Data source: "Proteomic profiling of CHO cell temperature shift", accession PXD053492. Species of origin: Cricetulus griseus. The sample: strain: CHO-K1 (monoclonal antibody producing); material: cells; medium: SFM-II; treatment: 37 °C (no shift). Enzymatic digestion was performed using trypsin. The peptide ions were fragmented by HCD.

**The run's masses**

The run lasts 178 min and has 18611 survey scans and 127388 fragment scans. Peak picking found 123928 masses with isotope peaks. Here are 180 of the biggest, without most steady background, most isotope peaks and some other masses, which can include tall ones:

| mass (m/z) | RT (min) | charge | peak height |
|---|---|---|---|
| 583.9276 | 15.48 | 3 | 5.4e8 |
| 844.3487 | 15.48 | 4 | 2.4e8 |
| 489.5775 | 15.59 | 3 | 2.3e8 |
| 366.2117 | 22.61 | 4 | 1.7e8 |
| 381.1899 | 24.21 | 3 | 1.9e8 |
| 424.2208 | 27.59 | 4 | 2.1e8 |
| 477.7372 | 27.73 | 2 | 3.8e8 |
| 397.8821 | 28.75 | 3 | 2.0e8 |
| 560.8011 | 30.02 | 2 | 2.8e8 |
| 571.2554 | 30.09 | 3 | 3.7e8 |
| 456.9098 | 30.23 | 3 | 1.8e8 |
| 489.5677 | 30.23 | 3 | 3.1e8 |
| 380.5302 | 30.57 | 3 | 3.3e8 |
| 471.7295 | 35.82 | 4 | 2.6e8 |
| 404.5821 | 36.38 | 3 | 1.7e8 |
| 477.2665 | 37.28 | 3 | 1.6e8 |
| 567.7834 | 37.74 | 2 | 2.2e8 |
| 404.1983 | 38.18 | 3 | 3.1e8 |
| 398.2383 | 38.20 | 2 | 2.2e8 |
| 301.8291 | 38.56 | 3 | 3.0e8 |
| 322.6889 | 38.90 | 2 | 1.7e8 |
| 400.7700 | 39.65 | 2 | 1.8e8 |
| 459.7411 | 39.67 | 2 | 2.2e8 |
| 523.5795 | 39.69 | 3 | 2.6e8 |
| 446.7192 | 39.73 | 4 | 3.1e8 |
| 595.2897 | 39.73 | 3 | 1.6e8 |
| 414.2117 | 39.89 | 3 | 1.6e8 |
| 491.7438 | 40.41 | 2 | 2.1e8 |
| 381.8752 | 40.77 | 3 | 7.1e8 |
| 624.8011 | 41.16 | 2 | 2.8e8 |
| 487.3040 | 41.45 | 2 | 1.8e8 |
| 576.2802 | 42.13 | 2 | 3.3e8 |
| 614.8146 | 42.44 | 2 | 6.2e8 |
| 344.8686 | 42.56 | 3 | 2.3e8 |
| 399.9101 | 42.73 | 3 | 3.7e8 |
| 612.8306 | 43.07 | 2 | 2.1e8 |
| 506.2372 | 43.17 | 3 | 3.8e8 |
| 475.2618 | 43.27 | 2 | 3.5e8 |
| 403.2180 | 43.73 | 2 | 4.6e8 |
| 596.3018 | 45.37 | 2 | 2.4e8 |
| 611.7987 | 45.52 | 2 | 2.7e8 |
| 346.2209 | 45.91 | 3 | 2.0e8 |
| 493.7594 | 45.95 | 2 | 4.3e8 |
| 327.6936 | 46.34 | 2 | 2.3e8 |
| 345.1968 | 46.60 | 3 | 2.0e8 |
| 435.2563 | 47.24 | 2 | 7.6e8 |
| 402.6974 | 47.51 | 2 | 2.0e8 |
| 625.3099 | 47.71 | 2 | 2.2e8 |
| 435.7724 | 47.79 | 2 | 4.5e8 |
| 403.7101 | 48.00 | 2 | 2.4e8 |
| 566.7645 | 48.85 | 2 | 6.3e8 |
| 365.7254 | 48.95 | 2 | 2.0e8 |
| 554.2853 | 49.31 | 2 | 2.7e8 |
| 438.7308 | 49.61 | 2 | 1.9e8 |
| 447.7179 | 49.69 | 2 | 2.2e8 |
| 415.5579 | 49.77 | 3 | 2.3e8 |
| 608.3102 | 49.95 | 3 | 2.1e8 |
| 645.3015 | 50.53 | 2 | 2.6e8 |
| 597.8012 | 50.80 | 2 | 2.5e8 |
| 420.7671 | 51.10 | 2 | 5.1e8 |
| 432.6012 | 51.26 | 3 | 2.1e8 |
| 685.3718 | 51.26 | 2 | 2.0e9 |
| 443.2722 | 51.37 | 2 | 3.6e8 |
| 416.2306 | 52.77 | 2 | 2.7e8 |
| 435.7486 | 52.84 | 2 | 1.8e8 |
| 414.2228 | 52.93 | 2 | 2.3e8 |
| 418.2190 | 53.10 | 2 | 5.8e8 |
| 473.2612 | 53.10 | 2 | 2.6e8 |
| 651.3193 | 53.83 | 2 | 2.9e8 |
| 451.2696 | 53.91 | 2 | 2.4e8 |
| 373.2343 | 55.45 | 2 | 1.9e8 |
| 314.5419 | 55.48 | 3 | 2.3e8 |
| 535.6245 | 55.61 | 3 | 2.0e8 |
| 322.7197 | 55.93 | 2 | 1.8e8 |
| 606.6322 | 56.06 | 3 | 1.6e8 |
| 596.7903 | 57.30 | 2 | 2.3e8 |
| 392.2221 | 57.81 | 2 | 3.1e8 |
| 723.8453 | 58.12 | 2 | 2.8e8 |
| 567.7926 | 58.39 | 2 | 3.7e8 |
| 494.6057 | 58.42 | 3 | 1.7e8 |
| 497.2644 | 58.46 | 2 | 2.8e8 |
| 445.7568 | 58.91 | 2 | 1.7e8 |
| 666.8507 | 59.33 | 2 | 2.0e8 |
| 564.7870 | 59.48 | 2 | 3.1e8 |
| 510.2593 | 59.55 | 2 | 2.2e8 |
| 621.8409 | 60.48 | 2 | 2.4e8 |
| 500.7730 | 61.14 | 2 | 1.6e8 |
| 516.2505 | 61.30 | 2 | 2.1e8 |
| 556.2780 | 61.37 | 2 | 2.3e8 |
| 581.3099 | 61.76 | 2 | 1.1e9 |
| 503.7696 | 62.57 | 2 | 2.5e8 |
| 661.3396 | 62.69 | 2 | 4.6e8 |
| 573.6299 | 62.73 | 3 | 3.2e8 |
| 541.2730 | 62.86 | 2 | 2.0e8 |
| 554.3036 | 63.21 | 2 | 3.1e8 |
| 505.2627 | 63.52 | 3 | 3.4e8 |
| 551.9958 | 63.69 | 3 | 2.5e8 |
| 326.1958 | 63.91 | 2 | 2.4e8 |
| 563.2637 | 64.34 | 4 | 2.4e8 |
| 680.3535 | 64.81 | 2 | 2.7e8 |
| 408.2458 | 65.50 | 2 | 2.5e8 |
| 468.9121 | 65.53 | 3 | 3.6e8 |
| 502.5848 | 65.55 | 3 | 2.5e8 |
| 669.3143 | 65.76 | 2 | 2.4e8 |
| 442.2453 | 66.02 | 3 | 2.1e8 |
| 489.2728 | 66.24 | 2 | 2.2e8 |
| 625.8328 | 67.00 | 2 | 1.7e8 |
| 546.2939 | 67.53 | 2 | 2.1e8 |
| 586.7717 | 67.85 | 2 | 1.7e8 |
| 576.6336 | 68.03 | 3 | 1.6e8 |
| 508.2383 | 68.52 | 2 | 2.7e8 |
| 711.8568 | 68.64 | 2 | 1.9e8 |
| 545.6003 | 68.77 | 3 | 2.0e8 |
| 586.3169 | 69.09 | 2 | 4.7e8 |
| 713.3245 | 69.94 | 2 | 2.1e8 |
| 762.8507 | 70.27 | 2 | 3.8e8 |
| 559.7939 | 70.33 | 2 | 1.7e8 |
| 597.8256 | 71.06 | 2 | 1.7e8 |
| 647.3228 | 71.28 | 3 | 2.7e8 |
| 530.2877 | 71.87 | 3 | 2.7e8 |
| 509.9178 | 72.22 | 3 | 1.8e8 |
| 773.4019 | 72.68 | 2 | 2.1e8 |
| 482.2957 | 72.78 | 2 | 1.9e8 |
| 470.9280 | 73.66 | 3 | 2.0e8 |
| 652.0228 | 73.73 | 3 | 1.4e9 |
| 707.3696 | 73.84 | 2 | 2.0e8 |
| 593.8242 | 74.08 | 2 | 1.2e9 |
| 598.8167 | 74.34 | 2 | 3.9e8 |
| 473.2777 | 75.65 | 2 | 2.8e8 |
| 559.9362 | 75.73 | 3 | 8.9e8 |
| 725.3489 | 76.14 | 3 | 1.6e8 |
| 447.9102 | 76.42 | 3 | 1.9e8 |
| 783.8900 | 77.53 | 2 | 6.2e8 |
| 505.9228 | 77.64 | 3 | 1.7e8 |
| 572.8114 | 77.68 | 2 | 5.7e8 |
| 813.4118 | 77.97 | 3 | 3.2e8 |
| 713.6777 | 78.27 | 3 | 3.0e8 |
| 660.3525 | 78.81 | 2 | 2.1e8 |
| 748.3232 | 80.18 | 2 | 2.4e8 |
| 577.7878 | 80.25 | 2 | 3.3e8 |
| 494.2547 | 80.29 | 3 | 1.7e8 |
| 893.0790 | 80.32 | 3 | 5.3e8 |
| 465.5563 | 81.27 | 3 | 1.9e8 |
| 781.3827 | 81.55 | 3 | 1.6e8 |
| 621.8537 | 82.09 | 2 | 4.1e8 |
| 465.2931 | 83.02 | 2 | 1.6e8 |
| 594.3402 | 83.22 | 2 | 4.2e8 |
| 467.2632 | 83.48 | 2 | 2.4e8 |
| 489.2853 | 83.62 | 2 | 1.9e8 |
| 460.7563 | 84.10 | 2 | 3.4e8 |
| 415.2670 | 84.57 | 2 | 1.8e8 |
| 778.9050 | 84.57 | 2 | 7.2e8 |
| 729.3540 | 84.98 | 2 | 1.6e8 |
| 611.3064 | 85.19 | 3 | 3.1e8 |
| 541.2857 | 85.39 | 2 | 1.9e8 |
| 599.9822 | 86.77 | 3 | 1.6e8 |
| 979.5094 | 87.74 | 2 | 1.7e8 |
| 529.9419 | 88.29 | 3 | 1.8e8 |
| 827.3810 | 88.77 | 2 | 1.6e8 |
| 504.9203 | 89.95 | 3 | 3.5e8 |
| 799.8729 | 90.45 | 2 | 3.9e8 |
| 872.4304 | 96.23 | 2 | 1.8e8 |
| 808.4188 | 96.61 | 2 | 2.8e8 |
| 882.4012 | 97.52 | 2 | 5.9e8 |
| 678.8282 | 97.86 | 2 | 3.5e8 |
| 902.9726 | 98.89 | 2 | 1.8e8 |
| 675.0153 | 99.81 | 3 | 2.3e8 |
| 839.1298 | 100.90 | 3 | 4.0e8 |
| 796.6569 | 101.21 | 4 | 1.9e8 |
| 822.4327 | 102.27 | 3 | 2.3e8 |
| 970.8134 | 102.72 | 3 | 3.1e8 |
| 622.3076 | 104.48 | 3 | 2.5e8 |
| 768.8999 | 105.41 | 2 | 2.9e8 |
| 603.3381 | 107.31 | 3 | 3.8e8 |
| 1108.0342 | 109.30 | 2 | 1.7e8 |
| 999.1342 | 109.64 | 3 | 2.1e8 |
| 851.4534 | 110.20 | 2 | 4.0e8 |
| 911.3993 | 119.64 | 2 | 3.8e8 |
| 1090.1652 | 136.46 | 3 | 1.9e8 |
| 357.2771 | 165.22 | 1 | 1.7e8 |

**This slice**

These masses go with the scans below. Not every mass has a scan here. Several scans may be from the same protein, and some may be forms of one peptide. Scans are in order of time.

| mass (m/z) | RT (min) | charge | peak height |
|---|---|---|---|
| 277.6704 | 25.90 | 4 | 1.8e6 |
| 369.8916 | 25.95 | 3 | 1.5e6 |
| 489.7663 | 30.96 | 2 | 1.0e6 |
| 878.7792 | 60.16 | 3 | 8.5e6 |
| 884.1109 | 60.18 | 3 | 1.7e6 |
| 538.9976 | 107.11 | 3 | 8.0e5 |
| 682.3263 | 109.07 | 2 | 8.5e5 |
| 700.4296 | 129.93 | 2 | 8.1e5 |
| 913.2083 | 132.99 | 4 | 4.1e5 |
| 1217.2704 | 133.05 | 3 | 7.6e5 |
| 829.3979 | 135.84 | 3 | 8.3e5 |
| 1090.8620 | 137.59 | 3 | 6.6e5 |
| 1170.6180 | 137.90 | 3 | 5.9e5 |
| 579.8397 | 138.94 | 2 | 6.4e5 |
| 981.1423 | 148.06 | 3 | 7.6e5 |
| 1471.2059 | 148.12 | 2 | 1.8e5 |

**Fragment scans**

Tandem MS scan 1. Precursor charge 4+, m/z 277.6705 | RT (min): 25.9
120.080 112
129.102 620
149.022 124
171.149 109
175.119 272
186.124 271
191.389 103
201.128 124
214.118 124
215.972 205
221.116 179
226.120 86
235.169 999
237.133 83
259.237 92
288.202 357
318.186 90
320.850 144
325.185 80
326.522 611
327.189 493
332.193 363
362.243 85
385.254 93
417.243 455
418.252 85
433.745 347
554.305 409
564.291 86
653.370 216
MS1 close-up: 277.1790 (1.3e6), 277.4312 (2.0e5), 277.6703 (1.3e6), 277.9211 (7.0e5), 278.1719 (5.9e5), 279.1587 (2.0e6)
Fragment annotation:
175.119: y1
186.124: internal NV-CO
214.118: internal NV
237.133: internal VH
288.202: y2
318.186: y5-H2O²⁺
327.189: y5²⁺
332.193: y8³⁺
417.243: y3
433.745: y7²⁺
554.305: y4
653.370: y5
Ranked matches:
1) IKNVVHELR (99%)
Source protein: Cytoplasmic dynein 1 heavy chain 1 (Dync1h1, A0A8C2QIZ6)

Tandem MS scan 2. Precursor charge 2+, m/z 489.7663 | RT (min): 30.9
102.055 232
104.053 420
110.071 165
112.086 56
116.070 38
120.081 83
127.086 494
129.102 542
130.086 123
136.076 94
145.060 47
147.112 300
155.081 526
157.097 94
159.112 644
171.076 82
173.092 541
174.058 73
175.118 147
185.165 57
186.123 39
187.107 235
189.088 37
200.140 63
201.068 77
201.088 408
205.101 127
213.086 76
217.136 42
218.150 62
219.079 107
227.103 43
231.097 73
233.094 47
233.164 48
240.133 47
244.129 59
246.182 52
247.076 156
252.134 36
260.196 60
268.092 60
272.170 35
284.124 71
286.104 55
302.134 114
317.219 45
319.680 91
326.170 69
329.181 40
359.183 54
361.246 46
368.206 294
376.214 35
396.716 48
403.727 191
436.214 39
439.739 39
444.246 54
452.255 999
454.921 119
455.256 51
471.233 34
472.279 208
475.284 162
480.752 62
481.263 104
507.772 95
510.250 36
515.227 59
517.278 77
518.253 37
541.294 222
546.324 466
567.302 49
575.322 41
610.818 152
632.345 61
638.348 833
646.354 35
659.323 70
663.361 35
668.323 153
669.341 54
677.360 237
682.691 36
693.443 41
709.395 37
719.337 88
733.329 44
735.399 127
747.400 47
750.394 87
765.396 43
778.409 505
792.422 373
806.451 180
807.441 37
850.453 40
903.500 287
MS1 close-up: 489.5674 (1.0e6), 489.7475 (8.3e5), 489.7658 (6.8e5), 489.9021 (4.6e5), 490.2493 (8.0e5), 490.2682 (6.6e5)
Fragment annotation:
102.055: Imm-E
129.102: y1-H2O
130.086: y1-NH3
147.112: y1
159.112: a2
187.107: b2
200.140: y2-H2O
218.150: y2
244.129: b3
252.134: internal GPP
319.680: y6²⁺
329.181: y3-H2O
368.206: y7²⁺
396.716: y8²⁺
444.246: y4
480.752: prec-H2O²⁺
517.278: b6-H2O
541.294: y5
632.345: b7
638.348: y6
735.399: y7
792.422: y8
Ranked matches:
1) SVGPPPPEAK (99%)
Source protein: Protein SCO1 homolog, mitochondrial isoform X2 (LOC100770124, A0A3L7GMK4)

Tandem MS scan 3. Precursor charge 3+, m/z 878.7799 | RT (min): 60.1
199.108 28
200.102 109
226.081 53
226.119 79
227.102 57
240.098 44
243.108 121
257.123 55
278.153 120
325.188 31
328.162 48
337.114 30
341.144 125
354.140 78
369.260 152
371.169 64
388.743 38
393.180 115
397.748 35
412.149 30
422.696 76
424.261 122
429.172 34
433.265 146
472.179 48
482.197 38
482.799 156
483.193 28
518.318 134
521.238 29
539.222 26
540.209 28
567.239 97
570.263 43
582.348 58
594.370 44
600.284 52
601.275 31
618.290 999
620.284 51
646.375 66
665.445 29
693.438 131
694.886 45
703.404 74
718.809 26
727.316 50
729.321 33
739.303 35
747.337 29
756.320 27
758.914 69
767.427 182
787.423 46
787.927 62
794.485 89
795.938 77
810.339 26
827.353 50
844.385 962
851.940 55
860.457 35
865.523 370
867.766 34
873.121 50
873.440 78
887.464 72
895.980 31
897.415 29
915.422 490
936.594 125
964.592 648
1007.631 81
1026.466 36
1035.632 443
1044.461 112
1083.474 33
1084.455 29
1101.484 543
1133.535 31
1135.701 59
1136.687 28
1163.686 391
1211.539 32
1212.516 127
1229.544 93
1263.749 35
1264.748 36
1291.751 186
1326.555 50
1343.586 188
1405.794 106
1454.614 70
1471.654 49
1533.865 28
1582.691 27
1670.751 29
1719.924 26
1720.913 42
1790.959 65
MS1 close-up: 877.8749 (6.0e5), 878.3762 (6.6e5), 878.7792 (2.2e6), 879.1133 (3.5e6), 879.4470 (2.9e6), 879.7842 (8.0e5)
Fragment annotation:
199.108: internal PE-CO
200.102: internal AQ
226.119: internal PQ
227.102: internal PE
243.108: internal QN
257.123: internal QQ
278.153: y2
325.188: internal PQV
328.162: internal AQQ
341.144: internal PQD
369.260: b3
371.169: internal QQN
388.743: b7-H2O²⁺
393.180: y3
397.748: b7²⁺
422.696: y7²⁺
424.261: b8-H2O²⁺
429.172: internal NQGE
433.265: b8²⁺
482.799: b9²⁺
518.318: b10²⁺
521.238: y4
567.239: internal PEPQD
582.348: b11²⁺
594.370: b5
600.284: y5-H2O
618.290: y5
646.375: b12²⁺
665.445: a6
693.438: b6
694.886: b13-NH3²⁺
703.404: b13²⁺
727.316: y13-H2O²⁺
729.321: y6-H2O
747.337: y6
758.914: b14-NH3²⁺
767.427: b14²⁺
787.423: b15-NH3²⁺
787.927: b15-NH3²⁺ 13C
794.485: b7
795.938: b15²⁺
827.353: y7-NH3
844.385: y7
851.940: b16-NH3²⁺
860.457: b16²⁺
865.523: b8
887.464: b17-NH3²⁺
895.980: b17²⁺
897.415: y8-H2O
915.422: y8
936.594: a9
964.592: b9
1007.631: a10
1035.632: b10
1044.461: y9
1083.474: y10-H2O
1084.455: y10-NH3
1101.484: y10
1133.535: y21²⁺
1163.686: b11
1211.539: y11-H2O
1212.516: y11-NH3
1229.544: y11
1263.749: a12
1264.748: a12 13C
1291.751: b12
1326.555: y12-NH3
1343.586: y12
1405.794: b13
1454.614: y13-NH3
1471.654: y13
1582.691: y14-NH3
1670.751: y15
1719.924: b16
1720.913: b16 13C
1790.959: b17
Ranked matches:
1) VLRPQVTAVAQQNQGEAPEPQDMK (99%)
Source protein: Cytoplasmic dynein 1 heavy chain 1 (Dync1h1, A0A8C2QIZ6)

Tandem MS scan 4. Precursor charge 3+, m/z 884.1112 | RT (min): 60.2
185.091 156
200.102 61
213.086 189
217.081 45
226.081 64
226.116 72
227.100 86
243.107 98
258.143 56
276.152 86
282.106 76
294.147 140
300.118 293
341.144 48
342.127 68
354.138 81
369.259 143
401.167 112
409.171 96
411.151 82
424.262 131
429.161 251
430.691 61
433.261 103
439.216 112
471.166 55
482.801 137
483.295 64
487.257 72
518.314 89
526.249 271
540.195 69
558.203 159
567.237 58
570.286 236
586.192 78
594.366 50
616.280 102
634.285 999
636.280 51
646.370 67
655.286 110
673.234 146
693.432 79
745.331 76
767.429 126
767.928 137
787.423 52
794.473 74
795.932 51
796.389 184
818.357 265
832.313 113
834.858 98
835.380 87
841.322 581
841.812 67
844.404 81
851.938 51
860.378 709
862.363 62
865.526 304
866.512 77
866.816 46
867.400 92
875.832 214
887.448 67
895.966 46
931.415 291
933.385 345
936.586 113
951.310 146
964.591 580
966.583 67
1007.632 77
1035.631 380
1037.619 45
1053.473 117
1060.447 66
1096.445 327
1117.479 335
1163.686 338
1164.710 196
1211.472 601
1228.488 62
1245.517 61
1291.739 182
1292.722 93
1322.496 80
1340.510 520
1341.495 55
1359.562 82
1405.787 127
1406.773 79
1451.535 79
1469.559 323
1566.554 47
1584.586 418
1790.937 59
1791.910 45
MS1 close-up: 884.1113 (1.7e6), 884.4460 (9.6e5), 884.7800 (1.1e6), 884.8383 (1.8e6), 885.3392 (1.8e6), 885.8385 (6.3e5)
Against scan 3, the neutral mass is about 15.99 Da heavier. The peaks in common include that scan's b11, b12, b12²⁺, b13, b14²⁺, b15²⁺, b17 and b17²⁺. Moved by the same mass, divided by the ion's charge: scan 3's y2 to 294.147, y3 to 409.171, y5 to 634.285, y7 to 860.378, y7²⁺ to 430.691.
Fragment annotation:
294.147: y2
341.144: internal PQD
369.259: b3
409.171: y3
424.262: b8-H2O²⁺
430.691: y7²⁺
433.261: b8²⁺
482.801: b9²⁺
518.314: b10²⁺
567.237: internal PEPQD
570.286: y5-CH4SO
594.366: b5
616.280: y5-H2O
634.285: y5
646.370: b12²⁺
693.432: b6
745.331: y6-H2O
767.429: b14²⁺
767.928: b14²⁺ 13C
787.423: b15-NH3²⁺
794.473: b7
795.932: b15²⁺
834.858: y15-H2O²⁺
851.938: b16-NH3²⁺
860.378: y7
865.526: b8
887.448: b17-NH3²⁺
895.966: b17²⁺
931.415: y8
964.591: b9
1007.632: a10
1035.631: b10
1053.473: y10-CH4SO
1060.447: y9
1117.479: y10
1163.686: b11
1228.488: y11-NH3
1245.517: y11
1291.739: b12
1359.562: y12
1405.787: b13
1790.937: b17
Ranked matches:
1) VLRPQVTAVAQQNQGEAPEPQDM[Oxidation]K (99%)
Source protein: Cytoplasmic dynein 1 heavy chain 1 (Dync1h1, A0A8C2QIZ6)

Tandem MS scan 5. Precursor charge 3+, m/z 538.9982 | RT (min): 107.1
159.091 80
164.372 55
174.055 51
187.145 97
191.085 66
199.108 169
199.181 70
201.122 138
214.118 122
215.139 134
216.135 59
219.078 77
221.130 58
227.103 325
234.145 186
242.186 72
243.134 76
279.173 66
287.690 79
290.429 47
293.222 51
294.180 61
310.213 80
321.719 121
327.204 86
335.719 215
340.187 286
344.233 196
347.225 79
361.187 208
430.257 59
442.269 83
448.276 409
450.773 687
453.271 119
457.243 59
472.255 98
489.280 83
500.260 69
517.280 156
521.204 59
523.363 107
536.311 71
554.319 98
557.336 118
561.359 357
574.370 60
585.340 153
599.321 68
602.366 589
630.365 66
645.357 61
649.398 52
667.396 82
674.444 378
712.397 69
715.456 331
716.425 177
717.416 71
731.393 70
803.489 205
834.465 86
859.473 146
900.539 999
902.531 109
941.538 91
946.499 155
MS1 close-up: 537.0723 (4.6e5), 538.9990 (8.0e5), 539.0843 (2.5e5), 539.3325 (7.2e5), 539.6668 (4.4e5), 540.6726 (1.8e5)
Fragment annotation:
187.145: internal IT-CO
199.108: internal PE-CO
201.122: internal LS
214.118: internal VN
215.139: internal IT
216.135: y2-H2O
227.103: internal PE
234.145: y2
242.186: b2
243.134: internal EI
340.187: internal LPE
347.225: y3
361.187: internal VNF
448.276: y4
450.773: y8²⁺
453.271: internal LPEI
472.255: internal NFLP
489.280: internal KVNF
554.319: internal PEIIT
561.359: y5
574.370: a5
585.340: b5-NH3
602.366: b5
674.444: y6
715.456: b6
803.489: y7
900.539: y8
941.538: b8
Ranked matches:
1) LKVNFLPEIITLSK (99%)
Source protein: Cytoplasmic dynein 1 heavy chain 1 (Dync1h1, A0A8C2QIZ6)

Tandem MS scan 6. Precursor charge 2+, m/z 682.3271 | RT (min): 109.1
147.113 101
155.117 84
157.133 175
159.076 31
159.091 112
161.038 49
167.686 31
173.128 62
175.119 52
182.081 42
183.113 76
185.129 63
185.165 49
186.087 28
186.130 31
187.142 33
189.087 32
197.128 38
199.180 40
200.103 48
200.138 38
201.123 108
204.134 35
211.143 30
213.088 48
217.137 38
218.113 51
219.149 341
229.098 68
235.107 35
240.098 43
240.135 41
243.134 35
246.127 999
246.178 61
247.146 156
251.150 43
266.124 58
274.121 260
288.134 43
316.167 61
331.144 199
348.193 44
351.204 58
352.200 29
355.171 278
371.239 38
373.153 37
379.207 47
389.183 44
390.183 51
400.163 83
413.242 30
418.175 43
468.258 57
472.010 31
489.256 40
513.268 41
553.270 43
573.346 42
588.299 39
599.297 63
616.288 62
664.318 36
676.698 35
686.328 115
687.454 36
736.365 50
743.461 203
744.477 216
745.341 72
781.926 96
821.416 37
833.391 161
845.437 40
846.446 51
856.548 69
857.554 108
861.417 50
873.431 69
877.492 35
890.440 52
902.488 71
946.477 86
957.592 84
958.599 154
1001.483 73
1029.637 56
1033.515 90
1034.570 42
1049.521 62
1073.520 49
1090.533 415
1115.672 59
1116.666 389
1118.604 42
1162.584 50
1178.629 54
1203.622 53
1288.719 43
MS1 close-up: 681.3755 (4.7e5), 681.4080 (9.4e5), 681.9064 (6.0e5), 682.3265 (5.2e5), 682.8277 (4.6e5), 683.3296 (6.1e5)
Fragment annotation:
200.103: y2-H2O
218.113: y2
246.127: a2
274.121: b2
331.144: b3
348.193: internal SLF
355.171: y3
379.207: internal LHQ
390.183: a4
400.163: b4-H2O
418.175: b4
468.258: y4
599.297: y5
686.328: y6
833.391: y7
946.477: y8
1033.515: y9
1073.520: y10-NH3
1090.533: y10
1203.622: y11
Ranked matches:
1) C[Carbamidomethyl]LGSLFSMLHQA (99%)
Source protein: Cytoplasmic dynein 1 heavy chain 1 (Dync1h1, A0A8C2QIZ6)

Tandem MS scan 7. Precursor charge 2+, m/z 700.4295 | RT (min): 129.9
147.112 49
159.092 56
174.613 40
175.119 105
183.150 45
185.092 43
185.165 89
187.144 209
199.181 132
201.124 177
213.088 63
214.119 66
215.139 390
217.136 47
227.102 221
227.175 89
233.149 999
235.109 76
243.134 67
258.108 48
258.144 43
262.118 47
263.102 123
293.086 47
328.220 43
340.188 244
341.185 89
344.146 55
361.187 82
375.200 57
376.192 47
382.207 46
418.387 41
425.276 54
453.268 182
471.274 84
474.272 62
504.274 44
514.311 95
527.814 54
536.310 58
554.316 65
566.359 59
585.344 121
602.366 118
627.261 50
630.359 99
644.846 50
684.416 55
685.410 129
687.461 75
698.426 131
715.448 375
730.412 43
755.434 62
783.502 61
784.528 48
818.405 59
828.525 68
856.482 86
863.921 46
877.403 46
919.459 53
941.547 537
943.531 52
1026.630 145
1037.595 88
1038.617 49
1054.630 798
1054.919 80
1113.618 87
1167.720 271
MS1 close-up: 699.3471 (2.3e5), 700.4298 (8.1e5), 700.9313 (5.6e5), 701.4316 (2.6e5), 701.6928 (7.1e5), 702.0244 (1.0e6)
Relative to scan 5, the neutral mass is about 215.13 Da lighter. Shared peaks include scan 5's b5, b6 and b8. Moved by the same mass: that scan's y4 to 233.149 (y2 here), y8 to 685.410 (y6 here).
Fragment annotation:
199.181: internal II-CO
214.119: internal VN
215.139: y2-H2O
227.102: internal PE
227.175: internal II
233.149: y2
243.134: internal EI
262.118: internal NF
328.220: y3-H2O
340.188: internal LPE
361.187: internal VNF
375.200: internal NFL
453.268: internal LPEI
471.274: b8²⁺
474.272: internal VNFL
527.814: b9²⁺
554.316: internal PEIIT
585.344: b5-NH3
602.366: b5
685.410: y6
698.426: b6-NH3
715.448: b6
941.547: b8
1026.630: a9
1037.595: b9-NH3
1054.630: b9
1167.720: b10
Ranked matches:
1) LKVNFLPEIITL (75%)
Source protein: Cytoplasmic dynein 1 heavy chain 1 (Dync1h1, A0A8C2QIZ6), if the peptide is right

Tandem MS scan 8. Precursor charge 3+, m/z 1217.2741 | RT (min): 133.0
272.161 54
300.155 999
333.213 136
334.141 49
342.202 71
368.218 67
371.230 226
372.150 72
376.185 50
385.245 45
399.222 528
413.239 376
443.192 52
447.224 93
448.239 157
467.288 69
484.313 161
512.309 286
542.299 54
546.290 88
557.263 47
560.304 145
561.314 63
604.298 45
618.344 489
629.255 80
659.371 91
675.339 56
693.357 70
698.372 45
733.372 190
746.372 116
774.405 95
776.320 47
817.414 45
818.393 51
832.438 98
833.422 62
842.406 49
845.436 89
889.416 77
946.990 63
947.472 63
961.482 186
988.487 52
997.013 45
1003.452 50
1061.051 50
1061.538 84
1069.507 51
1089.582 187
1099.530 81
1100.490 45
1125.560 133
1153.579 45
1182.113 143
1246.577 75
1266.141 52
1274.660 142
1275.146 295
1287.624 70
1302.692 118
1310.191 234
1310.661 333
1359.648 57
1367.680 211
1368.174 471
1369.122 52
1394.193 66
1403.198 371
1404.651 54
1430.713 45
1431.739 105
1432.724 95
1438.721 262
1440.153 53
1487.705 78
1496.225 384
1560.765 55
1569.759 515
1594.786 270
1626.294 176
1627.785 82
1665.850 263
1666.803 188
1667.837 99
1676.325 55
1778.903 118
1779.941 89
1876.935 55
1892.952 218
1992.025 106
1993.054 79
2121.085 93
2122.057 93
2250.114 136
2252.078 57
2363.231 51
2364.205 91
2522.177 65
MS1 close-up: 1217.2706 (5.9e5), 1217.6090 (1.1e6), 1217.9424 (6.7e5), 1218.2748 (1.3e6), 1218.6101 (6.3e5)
Fragment annotation:
272.161: a3
300.155: b3
333.213: y3
334.141: internal FDA
342.202: internal EVL
371.230: a4
372.150: internal ADAN
376.185: internal LFD
399.222: b4
413.239: internal AEVL
447.224: internal LFDA
448.239: y4
484.313: a5
512.309: b5
561.314: y5
618.344: y6
659.371: b6
733.372: y7
774.405: b7
832.438: y8
833.422: y15²⁺
845.436: b8
946.990: y17²⁺
961.482: y9
1061.051: y19²⁺
1089.582: y10
1125.560: y20²⁺
1182.113: y21²⁺
1266.141: y23-NH3²⁺
1274.660: y23²⁺
1287.624: b13
1302.692: y12
1367.680: y25²⁺
1368.174: y25²⁺ 13C
1394.193: y26-H2O²⁺
1403.198: y26²⁺
1431.739: y13
1438.721: y27²⁺
1487.705: y28-NH3²⁺
1496.225: y28²⁺
1560.765: y29-H2O²⁺
1569.759: y29²⁺
1594.786: y14
1626.294: y30²⁺
1665.850: y15
1666.803: y31-H2O²⁺
1778.903: y16
1892.952: y17
1992.025: y18
2121.085: y19
2250.114: y20
2363.231: y21
Ranked matches:
1) VAEVLFDAADANAIEEVNLAYENVKEVDGLDVSK (99%)
Source protein: Cytoplasmic dynein 1 heavy chain 1 (Dync1h1, A0A8C2QIZ6)

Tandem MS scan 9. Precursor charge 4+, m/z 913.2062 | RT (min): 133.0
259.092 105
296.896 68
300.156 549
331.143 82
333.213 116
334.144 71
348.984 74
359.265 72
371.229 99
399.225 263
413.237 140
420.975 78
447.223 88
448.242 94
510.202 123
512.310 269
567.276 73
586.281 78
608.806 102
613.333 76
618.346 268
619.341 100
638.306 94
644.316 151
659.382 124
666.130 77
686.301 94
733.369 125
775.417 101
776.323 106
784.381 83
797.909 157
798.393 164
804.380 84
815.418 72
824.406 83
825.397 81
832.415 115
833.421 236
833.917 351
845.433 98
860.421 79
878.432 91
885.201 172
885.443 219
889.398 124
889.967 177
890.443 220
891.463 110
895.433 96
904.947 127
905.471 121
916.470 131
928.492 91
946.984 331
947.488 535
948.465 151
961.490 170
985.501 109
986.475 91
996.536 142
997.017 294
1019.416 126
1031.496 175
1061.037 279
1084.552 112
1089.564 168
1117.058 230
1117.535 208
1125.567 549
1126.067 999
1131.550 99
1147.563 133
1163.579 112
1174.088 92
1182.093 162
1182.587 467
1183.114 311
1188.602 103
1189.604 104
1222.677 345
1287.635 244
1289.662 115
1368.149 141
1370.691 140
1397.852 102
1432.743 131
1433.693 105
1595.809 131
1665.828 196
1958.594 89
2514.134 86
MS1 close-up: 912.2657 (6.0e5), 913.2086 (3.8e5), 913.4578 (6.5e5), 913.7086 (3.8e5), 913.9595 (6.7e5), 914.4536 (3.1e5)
Same neutral mass as scan 8, in a different charge state and at about the same time. Recurring here: scan 8's y9, y10, y15, y15²⁺, y17²⁺, y19²⁺, y20²⁺ and y21²⁺.
Fragment annotation:
300.156: b3
333.213: y3
371.229: a4
399.225: b4
413.237: internal AEVL
447.223: internal LFDA
448.242: y4
512.310: b5
618.346: y6
659.382: b6
733.369: y7
797.909: y14²⁺
815.418: y8-NH3
824.406: y15-H2O²⁺
833.421: y15²⁺
833.917: y15²⁺ 13C
845.433: b8
889.967: y16²⁺
916.470: b9
946.984: y17²⁺
947.488: y17²⁺ 13C
961.490: y9
996.536: y18²⁺
1031.496: b10
1061.037: y19²⁺
1084.552: y30³⁺
1089.564: y10
1117.058: y20-NH3²⁺
1125.567: y20²⁺
1126.067: y20²⁺ 13C
1182.093: y21²⁺
1287.635: b13
1665.828: y15
Ranked matches:
1) VAEVLFDAADANAIEEVNLAYENVKEVDGLDVSK (99%)
Source protein: Cytoplasmic dynein 1 heavy chain 1 (Dync1h1, A0A8C2QIZ6)

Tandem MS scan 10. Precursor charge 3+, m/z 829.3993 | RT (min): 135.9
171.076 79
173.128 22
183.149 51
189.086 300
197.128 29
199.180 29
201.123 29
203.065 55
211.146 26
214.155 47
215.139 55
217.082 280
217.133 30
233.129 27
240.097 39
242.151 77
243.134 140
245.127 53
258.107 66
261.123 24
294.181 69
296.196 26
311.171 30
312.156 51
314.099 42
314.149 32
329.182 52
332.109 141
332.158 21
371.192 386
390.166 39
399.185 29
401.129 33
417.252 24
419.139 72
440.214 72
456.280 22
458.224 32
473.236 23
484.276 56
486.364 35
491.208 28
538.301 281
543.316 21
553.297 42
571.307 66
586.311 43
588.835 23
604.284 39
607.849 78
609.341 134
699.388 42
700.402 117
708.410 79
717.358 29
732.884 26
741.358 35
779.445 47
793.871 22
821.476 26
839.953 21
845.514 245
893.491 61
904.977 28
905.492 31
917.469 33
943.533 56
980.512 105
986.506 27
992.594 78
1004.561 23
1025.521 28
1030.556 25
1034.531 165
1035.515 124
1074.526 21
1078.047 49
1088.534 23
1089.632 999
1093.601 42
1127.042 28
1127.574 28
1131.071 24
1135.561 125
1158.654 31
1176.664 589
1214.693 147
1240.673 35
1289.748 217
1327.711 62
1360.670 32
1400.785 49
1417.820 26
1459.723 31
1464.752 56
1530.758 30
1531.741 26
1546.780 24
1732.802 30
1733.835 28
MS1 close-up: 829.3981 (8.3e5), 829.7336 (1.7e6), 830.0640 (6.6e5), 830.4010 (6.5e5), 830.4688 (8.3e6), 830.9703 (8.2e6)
Fragment annotation:
189.086: a2
217.082: b2
242.151: internal AVA
294.181: y2
314.099: b3-H2O
332.109: b3
390.166: internal PYE
401.129: b4-H2O
419.139: b4
538.301: y4
609.341: y5
708.410: y6
732.884: y13²⁺
741.358: internal PYETLH
779.445: y7
839.953: y15²⁺
893.491: y8
980.512: y9
1025.521: y18-H2O²⁺
1034.531: y18²⁺
1078.047: y19²⁺
1093.601: y10
1127.042: y20-NH3²⁺
1135.561: y20²⁺
1240.673: y11
1327.711: y12
1464.752: y13
Ranked matches:
1) SEDSPYETLHSFISNAVAPFFK (99%)
Source protein: Cytoplasmic dynein 1 heavy chain 1 (Dync1h1, A0A8C2QIZ6)

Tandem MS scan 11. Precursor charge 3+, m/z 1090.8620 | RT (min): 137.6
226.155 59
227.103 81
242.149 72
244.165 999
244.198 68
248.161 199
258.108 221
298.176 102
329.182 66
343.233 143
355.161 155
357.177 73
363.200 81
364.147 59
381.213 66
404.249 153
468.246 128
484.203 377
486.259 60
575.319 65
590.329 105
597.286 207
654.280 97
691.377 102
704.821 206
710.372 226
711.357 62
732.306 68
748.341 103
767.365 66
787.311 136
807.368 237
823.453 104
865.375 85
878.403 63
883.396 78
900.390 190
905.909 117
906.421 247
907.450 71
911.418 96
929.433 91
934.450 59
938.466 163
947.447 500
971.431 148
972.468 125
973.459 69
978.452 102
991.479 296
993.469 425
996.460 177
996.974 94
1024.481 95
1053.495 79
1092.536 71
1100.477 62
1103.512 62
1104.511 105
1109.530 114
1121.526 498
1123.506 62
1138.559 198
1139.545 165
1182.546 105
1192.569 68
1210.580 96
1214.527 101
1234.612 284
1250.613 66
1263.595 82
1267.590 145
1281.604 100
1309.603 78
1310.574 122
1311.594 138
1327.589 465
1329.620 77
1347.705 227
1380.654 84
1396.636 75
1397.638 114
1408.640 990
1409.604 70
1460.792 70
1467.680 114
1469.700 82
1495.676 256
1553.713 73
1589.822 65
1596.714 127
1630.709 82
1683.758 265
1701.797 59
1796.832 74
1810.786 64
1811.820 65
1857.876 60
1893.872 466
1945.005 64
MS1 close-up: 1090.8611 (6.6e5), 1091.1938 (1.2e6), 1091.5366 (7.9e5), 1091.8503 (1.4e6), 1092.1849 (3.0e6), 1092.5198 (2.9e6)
Fragment annotation:
226.155: y2-H2O
244.165: y2
258.108: b3
329.182: a4
343.233: y3
355.161: internal PEQ
357.177: b4
468.246: internal LPEQ
484.203: internal PEQE
575.319: y5
597.286: internal PEQEI
710.372: internal PEQEIL
787.311: b8
807.368: y7
900.390: b9
971.431: b10
993.469: y9
1100.477: b11
1103.512: y10-H2O
1104.511: y10-NH3
1121.526: y10
1214.527: b12
1234.612: y11
1309.603: b13-H2O
1310.574: b13-NH3
1327.589: b13
1347.705: y12
1460.792: y13
1553.713: b15
1589.822: y14
1810.786: b17
Ranked matches:
1) GEAVDEGEIAENLPEQEILIQSVCETMVPK (99%)
Source protein: Cytoplasmic dynein 1 heavy chain 1 (Dync1h1, A0A8C2QIZ6)

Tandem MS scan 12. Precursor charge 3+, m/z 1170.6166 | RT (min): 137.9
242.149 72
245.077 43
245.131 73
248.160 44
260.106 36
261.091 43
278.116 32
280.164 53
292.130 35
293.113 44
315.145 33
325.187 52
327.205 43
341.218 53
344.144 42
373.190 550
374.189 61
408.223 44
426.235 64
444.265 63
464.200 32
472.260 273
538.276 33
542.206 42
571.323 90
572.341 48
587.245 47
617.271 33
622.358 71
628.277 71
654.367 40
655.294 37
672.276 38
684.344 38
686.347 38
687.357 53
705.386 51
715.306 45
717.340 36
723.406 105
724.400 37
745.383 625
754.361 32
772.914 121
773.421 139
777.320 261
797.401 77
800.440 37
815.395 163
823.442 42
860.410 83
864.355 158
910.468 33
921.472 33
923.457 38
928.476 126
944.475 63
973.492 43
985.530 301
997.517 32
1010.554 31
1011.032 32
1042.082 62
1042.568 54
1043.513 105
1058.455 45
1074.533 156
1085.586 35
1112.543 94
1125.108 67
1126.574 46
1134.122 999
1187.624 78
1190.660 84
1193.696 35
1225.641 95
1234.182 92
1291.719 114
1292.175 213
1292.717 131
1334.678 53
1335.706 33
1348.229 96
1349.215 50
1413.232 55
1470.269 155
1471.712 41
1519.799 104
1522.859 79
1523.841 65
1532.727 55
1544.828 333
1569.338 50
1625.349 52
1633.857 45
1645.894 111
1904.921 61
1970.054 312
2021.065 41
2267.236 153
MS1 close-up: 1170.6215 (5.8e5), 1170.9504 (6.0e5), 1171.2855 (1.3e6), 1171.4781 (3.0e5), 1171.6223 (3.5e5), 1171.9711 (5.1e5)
Fragment annotation:
242.149: internal IQ
245.077: internal DE
245.131: b2
248.160: y2
325.187: internal LPN
327.205: internal QVV
341.218: internal IQV
344.144: internal VDE
373.190: b3
426.235: internal PNLT
444.265: a4
472.260: b4
571.323: b5
572.341: internal PLFIT
622.358: internal PSLPNL
686.347: b6
724.400: y12²⁺
745.383: y6
772.914: y13²⁺
773.421: y13²⁺ 13C
797.401: b7-H2O
815.395: b7
823.442: y14²⁺
860.410: y7
910.468: b8-H2O
928.476: b8
973.492: y8
985.530: y17²⁺
1042.082: y18²⁺
1043.513: b9
1074.533: y9
1085.586: y19²⁺
1112.543: b10-H2O
1125.108: y20-H2O²⁺
1134.122: y20²⁺
1187.624: y10
1190.660: y21²⁺
1225.641: y22-NH3²⁺
1234.182: y22²⁺
1334.678: y11
1348.229: y24²⁺
1470.269: y26²⁺
1519.799: y27²⁺
1544.828: y13
1569.338: y28²⁺
1645.894: y14
1970.054: y17
2267.236: y20
Ranked matches:
1) MIQVVDEIDSIPSLPNLTPLFITIDPERDTK (99%)
Source protein: Protein SCO1 homolog, mitochondrial isoform X2 (LOC100770124, A0A3L7GMK4)

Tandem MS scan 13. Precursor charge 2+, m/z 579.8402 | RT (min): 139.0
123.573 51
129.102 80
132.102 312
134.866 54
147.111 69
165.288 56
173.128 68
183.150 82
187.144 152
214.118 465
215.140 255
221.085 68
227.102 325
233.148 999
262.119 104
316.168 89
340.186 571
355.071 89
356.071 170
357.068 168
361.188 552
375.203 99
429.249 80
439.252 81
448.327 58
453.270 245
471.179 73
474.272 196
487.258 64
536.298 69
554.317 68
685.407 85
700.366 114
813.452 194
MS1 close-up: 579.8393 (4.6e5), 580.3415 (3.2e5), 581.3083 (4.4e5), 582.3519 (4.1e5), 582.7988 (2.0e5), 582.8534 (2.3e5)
Fragment annotation:
132.102: y1
214.118: b2
215.140: y2-H2O
227.102: internal PE
233.148: y2
262.119: internal NF
340.186: internal LPE
361.188: b3
375.203: internal NFL
453.270: internal LPEI
474.272: b4
487.258: internal FLPE
554.317: internal PEIIT
685.407: y6
700.366: b6
813.452: b7
Ranked matches:
1) VNFLPEIITL (99%)
Source protein: Cytoplasmic dynein 1 heavy chain 1 (Dync1h1, A0A8C2QIZ6)

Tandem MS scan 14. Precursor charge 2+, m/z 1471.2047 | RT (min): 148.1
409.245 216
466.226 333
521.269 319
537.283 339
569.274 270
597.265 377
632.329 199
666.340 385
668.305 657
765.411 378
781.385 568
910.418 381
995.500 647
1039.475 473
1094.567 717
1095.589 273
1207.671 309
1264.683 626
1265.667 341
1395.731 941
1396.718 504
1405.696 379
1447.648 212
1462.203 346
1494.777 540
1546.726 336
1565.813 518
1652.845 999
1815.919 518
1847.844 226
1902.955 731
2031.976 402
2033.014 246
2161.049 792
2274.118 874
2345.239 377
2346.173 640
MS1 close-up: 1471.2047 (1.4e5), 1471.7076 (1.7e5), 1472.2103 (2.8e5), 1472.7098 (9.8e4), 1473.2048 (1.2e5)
Fragment annotation:
409.245: y3
466.226: internal PDGPV
569.274: a6
597.265: b6
666.340: y5
668.305: b7
765.411: y6
781.385: b8
910.418: b9
995.500: y8
1039.475: b10
1094.567: y9
1207.671: y10
1264.683: y11
1395.731: y12
1405.696: y26²⁺
1447.648: b14
1462.203: prec-H2O²⁺
1494.777: y13
1546.726: b15
1565.813: y14
1652.845: y15
1815.919: y16
1847.844: b18
1902.955: y17
2031.976: y18
2161.049: y19
2274.118: y20
Ranked matches:
1) MPDGPVALEESYSAVMGIVTEVEQYVK (99%)
Source protein: Cytoplasmic dynein 1 heavy chain 1 (Dync1h1, A0A8C2QIZ6)

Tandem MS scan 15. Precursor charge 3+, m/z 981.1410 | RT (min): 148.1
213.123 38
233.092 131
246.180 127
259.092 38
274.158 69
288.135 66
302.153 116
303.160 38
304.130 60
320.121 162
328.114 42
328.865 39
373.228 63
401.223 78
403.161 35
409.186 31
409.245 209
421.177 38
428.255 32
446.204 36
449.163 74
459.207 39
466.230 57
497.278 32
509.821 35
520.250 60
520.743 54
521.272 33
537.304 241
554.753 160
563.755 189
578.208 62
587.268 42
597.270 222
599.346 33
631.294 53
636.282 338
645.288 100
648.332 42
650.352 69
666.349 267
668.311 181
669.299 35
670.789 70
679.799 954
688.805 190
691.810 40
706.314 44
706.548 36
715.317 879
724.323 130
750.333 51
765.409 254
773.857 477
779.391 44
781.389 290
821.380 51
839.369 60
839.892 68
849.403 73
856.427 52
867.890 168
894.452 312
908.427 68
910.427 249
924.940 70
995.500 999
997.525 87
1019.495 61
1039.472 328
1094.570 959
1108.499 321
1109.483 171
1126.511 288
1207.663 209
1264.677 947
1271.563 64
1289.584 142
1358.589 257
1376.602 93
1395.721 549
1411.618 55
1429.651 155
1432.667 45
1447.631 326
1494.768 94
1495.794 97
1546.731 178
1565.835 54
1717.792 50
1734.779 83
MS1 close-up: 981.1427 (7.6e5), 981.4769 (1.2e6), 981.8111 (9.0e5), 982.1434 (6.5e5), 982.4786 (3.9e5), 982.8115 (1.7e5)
Fragment annotation:
246.180: y2
259.092: internal EE
288.135: internal VMG
302.153: internal AVM
401.223: internal VMGI
409.245: y3
459.207: internal LEES
537.304: y4
597.270: b6
648.332: y5-H2O
666.349: y5
668.311: b7
765.409: y6
781.389: b8
894.452: y7
910.427: b9
995.500: y8
1039.472: b10
1094.570: y9
1108.499: b11-H2O
1126.511: b11
1207.663: y10
1264.677: y11
1271.563: b12-H2O
1289.584: b12
1358.589: b13-H2O
1376.602: b13
1395.721: y12
1429.651: b14-H2O
1447.631: b14
1494.768: y13
1546.731: b15
1565.835: y14
1734.779: b17
Ranked matches:
1) PMDGPVALEESYSAVMGIVTEVEQYVK (70%)
2) MPDGPVALEESYSAVMGIVTEVEQYVK (5%)

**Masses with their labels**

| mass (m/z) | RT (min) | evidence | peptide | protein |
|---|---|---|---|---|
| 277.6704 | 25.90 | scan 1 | IKNVVHELR | Dync1h1 |
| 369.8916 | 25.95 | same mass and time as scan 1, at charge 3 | IKNVVHELR | Dync1h1 |
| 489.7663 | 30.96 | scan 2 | SVGPPPPEAK | Protein SCO1 homolog, mitochondrial isoform X2 (A0A3L7GMK4) |
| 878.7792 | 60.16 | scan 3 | VLRPQVTAVAQQNQGEAPEPQDMK | Dync1h1 |
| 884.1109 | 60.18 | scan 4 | VLRPQVTAVAQQNQGEAPEPQDM[Oxidation]K | Dync1h1 |
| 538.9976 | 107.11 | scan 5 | LKVNFLPEIITLSK | Dync1h1 |
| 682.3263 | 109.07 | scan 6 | C[Carbamidomethyl]LGSLFSMLHQA | Dync1h1 |
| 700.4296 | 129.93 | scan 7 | LKVNFLPEIITL (uncertain) | Dync1h1, if the peptide is right |
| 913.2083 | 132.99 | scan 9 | VAEVLFDAADANAIEEVNLAYENVKEVDGLDVSK | Dync1h1 |
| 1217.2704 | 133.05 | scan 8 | VAEVLFDAADANAIEEVNLAYENVKEVDGLDVSK | Dync1h1 |
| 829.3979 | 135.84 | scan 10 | SEDSPYETLHSFISNAVAPFFK | Dync1h1 |
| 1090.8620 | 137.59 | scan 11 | GEAVDEGEIAENLPEQEILIQSVCETMVPK | Dync1h1 |
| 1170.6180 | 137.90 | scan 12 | MIQVVDEIDSIPSLPNLTPLFITIDPERDTK | Protein SCO1 homolog, mitochondrial isoform X2 (A0A3L7GMK4) |
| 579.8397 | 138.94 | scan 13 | VNFLPEIITL | Dync1h1 |
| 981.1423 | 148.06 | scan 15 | PMDGPVALEESYSAVMGIVTEVEQYVK (uncertain) | - |
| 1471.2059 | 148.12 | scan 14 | MPDGPVALEESYSAVMGIVTEVEQYVK | Dync1h1 |

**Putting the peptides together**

- Scans 1, 3, 4, 5, 6, 8, 9, 10, 11, 13 and 14: 9 peptides of Cytoplasmic dynein 1 heavy chain 1 (Dync1h1, A0A8C2QIZ6). These scans cover residues 145-166, 487-544, 739-752, 959-967, 1030-1056, 2123-2152 and 2458-2469 of its 4650 residues. Scan 7 may belong here too.
- Scans 2 and 12: 2 peptides of Protein SCO1 homolog, mitochondrial isoform X2 (LOC100770124, A0A3L7GMK4). These scans cover residues 51-60 and 166-196 of its 287 residues.